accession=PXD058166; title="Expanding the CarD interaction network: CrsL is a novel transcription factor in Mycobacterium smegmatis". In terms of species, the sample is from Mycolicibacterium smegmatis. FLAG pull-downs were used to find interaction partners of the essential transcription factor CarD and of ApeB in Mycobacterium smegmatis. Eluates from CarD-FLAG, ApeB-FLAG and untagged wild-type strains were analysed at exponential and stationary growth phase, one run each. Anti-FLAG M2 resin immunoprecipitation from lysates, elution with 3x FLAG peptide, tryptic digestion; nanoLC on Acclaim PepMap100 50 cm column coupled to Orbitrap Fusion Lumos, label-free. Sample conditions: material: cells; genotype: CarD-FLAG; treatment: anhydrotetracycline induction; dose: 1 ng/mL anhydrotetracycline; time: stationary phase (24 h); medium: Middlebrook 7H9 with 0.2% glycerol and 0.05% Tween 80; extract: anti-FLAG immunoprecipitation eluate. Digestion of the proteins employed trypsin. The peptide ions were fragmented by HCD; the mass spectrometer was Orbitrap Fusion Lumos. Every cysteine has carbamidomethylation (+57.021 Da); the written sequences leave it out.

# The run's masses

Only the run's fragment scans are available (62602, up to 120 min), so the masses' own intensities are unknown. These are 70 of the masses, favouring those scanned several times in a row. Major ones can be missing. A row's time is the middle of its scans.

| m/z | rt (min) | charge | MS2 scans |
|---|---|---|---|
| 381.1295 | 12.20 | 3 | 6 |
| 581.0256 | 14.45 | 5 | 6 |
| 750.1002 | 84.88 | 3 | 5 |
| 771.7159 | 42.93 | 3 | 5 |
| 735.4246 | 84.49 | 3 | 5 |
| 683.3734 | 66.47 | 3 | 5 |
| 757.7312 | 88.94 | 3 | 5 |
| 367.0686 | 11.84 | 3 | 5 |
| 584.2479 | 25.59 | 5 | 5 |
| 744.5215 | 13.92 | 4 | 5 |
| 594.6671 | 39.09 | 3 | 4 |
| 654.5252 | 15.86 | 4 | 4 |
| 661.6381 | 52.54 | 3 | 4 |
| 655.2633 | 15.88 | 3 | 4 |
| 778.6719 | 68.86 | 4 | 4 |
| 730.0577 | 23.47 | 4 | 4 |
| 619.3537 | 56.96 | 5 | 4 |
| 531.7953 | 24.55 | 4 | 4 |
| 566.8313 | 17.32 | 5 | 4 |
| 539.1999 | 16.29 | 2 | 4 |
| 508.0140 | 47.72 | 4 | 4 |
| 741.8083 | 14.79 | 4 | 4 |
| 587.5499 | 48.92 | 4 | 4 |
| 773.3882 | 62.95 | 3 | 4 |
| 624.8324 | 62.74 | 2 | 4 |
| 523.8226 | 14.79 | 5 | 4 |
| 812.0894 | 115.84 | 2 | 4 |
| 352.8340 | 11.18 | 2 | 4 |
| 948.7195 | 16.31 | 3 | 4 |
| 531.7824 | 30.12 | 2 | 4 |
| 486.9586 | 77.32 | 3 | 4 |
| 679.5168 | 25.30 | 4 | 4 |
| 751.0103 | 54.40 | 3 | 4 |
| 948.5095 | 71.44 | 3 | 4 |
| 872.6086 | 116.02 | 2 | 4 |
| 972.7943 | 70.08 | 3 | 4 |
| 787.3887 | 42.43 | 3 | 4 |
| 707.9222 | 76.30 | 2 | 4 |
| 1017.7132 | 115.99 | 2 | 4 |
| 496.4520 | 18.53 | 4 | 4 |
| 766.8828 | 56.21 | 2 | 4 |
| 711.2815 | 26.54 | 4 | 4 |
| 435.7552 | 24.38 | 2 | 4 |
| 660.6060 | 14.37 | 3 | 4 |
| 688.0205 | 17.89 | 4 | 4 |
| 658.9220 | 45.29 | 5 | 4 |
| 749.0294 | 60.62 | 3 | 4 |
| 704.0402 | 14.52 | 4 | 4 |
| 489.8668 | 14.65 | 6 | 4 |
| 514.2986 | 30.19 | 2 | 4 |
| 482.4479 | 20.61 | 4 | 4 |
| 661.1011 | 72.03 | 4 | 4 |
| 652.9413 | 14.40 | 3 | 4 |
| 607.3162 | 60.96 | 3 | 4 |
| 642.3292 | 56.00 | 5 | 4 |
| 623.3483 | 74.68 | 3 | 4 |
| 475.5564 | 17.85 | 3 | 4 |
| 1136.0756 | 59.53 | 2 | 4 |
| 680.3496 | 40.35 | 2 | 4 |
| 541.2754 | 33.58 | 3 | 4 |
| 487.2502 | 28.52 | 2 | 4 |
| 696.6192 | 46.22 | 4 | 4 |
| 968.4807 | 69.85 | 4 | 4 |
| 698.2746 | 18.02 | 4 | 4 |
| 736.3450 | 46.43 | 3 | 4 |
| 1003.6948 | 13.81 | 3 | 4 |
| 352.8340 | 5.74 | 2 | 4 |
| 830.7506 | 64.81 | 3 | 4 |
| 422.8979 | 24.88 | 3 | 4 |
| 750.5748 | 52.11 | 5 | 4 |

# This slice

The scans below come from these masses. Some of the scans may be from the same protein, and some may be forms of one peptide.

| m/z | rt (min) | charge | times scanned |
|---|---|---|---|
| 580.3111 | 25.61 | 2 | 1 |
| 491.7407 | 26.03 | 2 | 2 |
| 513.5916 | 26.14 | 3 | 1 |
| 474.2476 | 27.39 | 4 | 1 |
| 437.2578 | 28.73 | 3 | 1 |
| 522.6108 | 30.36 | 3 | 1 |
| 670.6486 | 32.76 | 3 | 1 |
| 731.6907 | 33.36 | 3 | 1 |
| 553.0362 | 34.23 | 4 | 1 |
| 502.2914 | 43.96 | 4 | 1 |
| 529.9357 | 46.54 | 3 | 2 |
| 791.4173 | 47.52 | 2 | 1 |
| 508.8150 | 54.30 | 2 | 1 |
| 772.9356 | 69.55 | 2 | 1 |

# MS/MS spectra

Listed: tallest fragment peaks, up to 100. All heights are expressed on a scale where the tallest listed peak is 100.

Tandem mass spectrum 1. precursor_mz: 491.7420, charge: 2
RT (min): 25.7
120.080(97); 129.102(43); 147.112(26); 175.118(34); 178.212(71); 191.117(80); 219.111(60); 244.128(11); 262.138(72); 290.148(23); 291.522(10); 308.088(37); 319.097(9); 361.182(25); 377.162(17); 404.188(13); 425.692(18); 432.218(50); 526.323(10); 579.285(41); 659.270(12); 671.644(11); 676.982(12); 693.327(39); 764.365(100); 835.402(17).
Peak assignments: y1 175.118; y3 361.182; y4 432.218; y5 579.285; y6 693.327; y7 764.365; y8 835.402; b2 219.111; b3 290.148; b4 404.188; a2 191.117; Imm-F 120.080
Matches: {"FAANFAGER": "99%"}

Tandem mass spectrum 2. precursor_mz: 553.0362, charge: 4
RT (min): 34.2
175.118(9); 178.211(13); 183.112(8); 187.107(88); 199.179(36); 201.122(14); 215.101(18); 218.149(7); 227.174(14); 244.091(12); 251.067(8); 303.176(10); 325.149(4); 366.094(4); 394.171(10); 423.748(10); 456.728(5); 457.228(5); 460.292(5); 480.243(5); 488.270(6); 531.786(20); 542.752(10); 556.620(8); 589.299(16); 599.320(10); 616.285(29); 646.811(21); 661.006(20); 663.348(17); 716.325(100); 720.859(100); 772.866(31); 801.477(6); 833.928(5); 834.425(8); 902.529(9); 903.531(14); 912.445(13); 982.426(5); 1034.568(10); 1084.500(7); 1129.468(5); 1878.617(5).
Peak assignments: y1 175.118; y7++ 423.748; y8++ 488.270; y9++ 531.786; y10++ 589.299; y11++ 646.811; y14++ 833.928; y17+++ 661.006; b3-H2O 325.149; a2 201.122; y14++ 13C 834.425
Matches: {"EVNSIKVFDDSEGRPVYVR": "90%"}

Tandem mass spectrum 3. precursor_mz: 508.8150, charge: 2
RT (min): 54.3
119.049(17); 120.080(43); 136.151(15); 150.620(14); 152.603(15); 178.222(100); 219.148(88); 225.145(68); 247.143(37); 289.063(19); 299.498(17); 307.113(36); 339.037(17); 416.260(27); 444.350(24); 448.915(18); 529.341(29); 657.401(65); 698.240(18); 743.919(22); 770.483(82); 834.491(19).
Peak assignments: y4 416.260; y5 529.341; y7 657.401; y8 770.483; b2 247.143; a2 219.148; Imm-F 120.080
Matches: {"FVLGALAGLR": "90%"}

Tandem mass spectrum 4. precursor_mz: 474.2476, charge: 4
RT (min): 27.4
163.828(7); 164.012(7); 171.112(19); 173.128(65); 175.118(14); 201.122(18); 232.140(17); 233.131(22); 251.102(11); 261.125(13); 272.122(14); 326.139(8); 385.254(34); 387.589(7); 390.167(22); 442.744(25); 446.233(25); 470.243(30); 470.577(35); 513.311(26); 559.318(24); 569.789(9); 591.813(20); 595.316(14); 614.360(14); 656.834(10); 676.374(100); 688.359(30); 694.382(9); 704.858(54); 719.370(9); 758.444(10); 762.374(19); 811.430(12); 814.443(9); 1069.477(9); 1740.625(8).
Peak assignments: y1 175.118; y2 232.140; y7 758.444; y11++ 591.813; y13++ 704.858; y13+++ 470.243; y14++ 762.374; b2 201.122; a2 173.128; y13+++ 13C 470.577
Matches: {"SLGIDPETGHEIVAKDGR": "90%"}

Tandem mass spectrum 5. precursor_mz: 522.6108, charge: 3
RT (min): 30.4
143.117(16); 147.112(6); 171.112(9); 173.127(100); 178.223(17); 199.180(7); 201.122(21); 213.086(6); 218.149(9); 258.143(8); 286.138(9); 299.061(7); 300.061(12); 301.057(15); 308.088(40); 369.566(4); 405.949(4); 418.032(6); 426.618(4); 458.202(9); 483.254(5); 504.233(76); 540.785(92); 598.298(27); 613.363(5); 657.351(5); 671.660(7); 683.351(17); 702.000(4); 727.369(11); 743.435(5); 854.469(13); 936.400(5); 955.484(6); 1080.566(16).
Relative to scan 4, the neutral mass is about 328.15 Da lighter. Recurring here: that scan's b2. Moved by the same mass, divided by the ion's charge: scan 4's y13++ to 540.785 (y10++ here), y14++ to 598.298 (y11++ here).
Peak assignments: y1 147.112; y2 218.149; y8 854.469; y10 1080.566; y10++ 540.785; y11++ 598.298; y13++ 683.351; b2 201.122; b3 258.143; y9-H2O++ 483.254; a2 173.127; int. LG-CO 143.117; int. LG 171.112; int. DP 213.086; int. GID 286.138
Matches: {"SLGIDPETGHEIVAK": "99%"}

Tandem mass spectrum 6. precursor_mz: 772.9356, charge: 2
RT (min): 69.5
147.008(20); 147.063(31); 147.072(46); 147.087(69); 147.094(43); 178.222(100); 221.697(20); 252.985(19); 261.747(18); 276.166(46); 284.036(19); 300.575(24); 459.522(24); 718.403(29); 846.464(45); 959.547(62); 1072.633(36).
Peak assignments: y2 276.166; y6 718.403; y7 846.464; y8 959.547; y9 1072.633
Matches: {"TAAQTIIQTILDTR": "90%"}

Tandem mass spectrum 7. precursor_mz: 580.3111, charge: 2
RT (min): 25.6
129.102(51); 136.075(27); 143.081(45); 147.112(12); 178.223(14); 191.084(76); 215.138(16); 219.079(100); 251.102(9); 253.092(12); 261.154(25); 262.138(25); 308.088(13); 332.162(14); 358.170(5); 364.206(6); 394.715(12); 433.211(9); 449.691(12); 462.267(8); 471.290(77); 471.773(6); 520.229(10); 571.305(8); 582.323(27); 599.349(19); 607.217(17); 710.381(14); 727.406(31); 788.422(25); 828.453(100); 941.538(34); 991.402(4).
Peak assignments: y7 727.406; y7++ 364.206; y8 828.453; y9 941.538; b2 219.079; b3 332.162; b4 433.211; y7-NH3 710.381; y9-H2O++ 462.267; a2 191.084; precursor-H2O++ 571.305; int. IT 215.138
Matches: {"MSITVDGAPIR": "90%"}

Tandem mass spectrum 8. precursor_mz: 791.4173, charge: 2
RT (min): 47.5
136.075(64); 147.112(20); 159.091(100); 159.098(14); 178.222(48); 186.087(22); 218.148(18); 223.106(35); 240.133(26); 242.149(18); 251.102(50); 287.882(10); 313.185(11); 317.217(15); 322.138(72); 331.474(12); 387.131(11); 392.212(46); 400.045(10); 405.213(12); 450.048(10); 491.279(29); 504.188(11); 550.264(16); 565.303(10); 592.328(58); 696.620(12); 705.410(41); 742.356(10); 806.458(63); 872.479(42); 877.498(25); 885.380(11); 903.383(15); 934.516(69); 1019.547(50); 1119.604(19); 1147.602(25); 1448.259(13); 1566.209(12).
Peak assignments: y1 147.112; y2 218.148; y3 317.217; y8 872.479; y9 1019.547; y10 1147.602; b2 251.102; b3 322.138; y10-H2O++ 565.303; a2 223.106; int. ALQ 313.185; Imm-Y 136.075
Matches: {"SYALQFAQNELVAK": "99%"}

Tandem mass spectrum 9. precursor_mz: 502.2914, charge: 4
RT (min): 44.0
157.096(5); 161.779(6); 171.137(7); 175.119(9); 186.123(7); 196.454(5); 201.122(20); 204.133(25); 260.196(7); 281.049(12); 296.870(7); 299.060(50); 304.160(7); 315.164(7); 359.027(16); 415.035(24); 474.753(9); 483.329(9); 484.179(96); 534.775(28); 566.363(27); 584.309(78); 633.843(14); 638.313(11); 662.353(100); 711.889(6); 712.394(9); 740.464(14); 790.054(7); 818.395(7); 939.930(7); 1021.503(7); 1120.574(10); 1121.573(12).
Peak assignments: y2 204.133; y9++ 534.775; y10++ 584.309; y11++ 633.843; y12++ 662.353; y13++ 711.889; b5 483.329; b8 740.464; y2-H2O 186.123; y3-H2O 315.164; b6-H2O 566.363; int. VG 157.096; int. TV 201.122; y13++ 13C 712.394
Matches: {"KLGALTVGVVTRPFSFEGK": "90%"}

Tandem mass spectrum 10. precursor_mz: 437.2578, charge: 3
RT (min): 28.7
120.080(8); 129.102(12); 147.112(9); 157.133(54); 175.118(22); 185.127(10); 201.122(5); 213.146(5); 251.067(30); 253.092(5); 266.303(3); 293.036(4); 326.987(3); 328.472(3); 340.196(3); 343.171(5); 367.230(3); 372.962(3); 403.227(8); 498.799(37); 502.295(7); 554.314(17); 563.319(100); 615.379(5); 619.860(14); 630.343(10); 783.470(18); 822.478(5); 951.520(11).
Peak assignments: y1 175.118; y3 403.227; y4 502.295; y5 615.379; y7 783.470; y9++ 498.799; y10++ 563.319; y11++ 619.860; b2 185.127; y10-H2O++ 554.314; a2 157.133; int. EGR 343.171
Matches: {"ALEGRPALVLDR": "99%"}

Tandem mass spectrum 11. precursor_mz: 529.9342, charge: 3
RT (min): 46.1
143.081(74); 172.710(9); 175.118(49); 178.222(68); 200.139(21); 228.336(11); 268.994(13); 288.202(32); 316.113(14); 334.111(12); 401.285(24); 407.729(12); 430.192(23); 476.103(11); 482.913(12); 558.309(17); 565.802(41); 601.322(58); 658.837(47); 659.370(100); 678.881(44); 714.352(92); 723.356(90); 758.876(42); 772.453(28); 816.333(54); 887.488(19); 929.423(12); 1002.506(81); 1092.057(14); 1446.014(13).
Peak assignments: y1 175.118; y2 288.202; y3 401.285; y5 659.370; y6 772.453; y7 887.488; y8 1002.506; y9++ 565.802; y10++ 601.322; y11++ 658.837; y12++ 723.356; y13++ 758.876; b2 143.081; b8 816.333; b9 929.423; y12-H2O++ 714.352; int. AK 200.139; int. AED 316.113; int. DAKD 430.192
Matches: {"AAEDAKDDIEELLR": "99%"}

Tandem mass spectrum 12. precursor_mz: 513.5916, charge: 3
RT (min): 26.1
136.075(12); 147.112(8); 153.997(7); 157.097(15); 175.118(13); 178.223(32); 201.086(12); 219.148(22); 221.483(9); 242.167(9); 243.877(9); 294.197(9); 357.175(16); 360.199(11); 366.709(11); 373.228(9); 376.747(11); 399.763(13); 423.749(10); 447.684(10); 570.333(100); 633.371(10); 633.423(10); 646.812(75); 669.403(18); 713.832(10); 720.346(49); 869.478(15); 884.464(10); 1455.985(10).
Compared with scan 2, the neutral mass is about 670.36 Da lighter. The peaks in common include scan 2's y1, y7++ and y11++.
Peak assignments: y1 175.118; y5 633.371; y7++ 423.749; y11++ 646.812; y12++ 720.346; a2 219.148; Imm-Y 136.075
Matches: {"VFDDSEGRPVYVR": "90%"}

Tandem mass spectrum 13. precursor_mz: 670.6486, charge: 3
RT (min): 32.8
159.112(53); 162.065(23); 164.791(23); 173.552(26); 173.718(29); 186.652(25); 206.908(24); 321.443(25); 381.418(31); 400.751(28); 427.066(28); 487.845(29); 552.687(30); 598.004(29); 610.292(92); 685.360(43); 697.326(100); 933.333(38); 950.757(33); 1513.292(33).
Peak assignments: -
Matches: no reliable match

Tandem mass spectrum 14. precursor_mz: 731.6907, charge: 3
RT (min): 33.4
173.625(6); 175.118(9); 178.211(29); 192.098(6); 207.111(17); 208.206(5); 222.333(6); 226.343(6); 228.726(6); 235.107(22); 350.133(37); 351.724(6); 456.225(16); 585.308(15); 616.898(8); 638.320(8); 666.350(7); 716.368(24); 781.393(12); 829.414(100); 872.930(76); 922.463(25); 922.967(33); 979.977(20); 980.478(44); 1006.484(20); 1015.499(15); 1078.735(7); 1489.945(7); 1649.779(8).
Peak assignments: y1 175.118; y11++ 638.320; y13++ 716.368; y15++ 829.414; y16++ 872.930; y17++ 922.463; y18++ 979.977; y19++ 1015.499; b2 235.107; b3 350.133; y19-H2O++ 1006.484; a2 207.111; y17++ 13C 922.967; y18++ 13C 980.478
Matches: {"YADVSPEGVYSSPIENPGRR": "90%"}

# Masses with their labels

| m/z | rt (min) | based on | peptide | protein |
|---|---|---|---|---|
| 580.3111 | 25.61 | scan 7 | MSITVDGAPIR | ABC-type cobalt transport system (A0R6Z4) |
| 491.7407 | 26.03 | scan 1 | FAANFAGER | acyl-CoA oxidase (A0R0Q9) |
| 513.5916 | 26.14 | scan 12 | VFDDSEGRPVYVR | topA |
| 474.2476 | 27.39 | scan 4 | SLGIDPETGHEIVAKDGR | topA |
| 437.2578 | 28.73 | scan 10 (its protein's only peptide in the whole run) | ALEGRPALVLDR | Conserved membrane protein (I7G1C4) (rests on one peptide) |
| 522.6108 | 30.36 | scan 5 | SLGIDPETGHEIVAK | topA |
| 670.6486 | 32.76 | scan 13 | unknown | - |
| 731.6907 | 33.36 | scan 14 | YADVSPEGVYSSPIENPGRR | acyl-CoA oxidase (A0R0Q9) |
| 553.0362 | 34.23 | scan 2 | EVNSIKVFDDSEGRPVYVR | topA |
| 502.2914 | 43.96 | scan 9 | KLGALTVGVVTRPFSFEGK | ftsZ |
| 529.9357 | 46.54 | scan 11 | AAEDAKDDIEELLR | ftsZ |
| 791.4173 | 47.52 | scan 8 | SYALQFAQNELVAK | acyl-CoA oxidase (A0R0Q9) |
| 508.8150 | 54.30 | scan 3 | FVLGALAGLR | ABC-type cobalt transport system (A0R6Z4) |
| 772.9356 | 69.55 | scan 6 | TAAQTIIQTILDTR | acyl-CoA oxidase (A0R0Q9) |

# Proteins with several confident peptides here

- Scans 1, 6, 8 and 14: 4 peptides of acyl-CoA oxidase (MSMEG_4474, A0R0Q9). These scans cover residues 251-270, 338-351, 453-461 and 466-479 of its 640 residues.
- Scans 2, 4, 5 and 12: 4 peptides of DNA topoisomerase 1 (topA, A0R5D9). These scans cover residues 635-653 and 707-724 of its 936 residues.
- Scans 3 and 7: 2 peptides of ABC-type cobalt transport system (MSMEG_6724, A0R6Z4). These scans cover residues 1-11 and 146-155 of its 260 residues.
- Scans 9 and 11: 2 peptides of Cell division protein FtsZ (ftsZ, I7GBM4). These scans cover residues 101-114 and 143-161 of its 408 residues.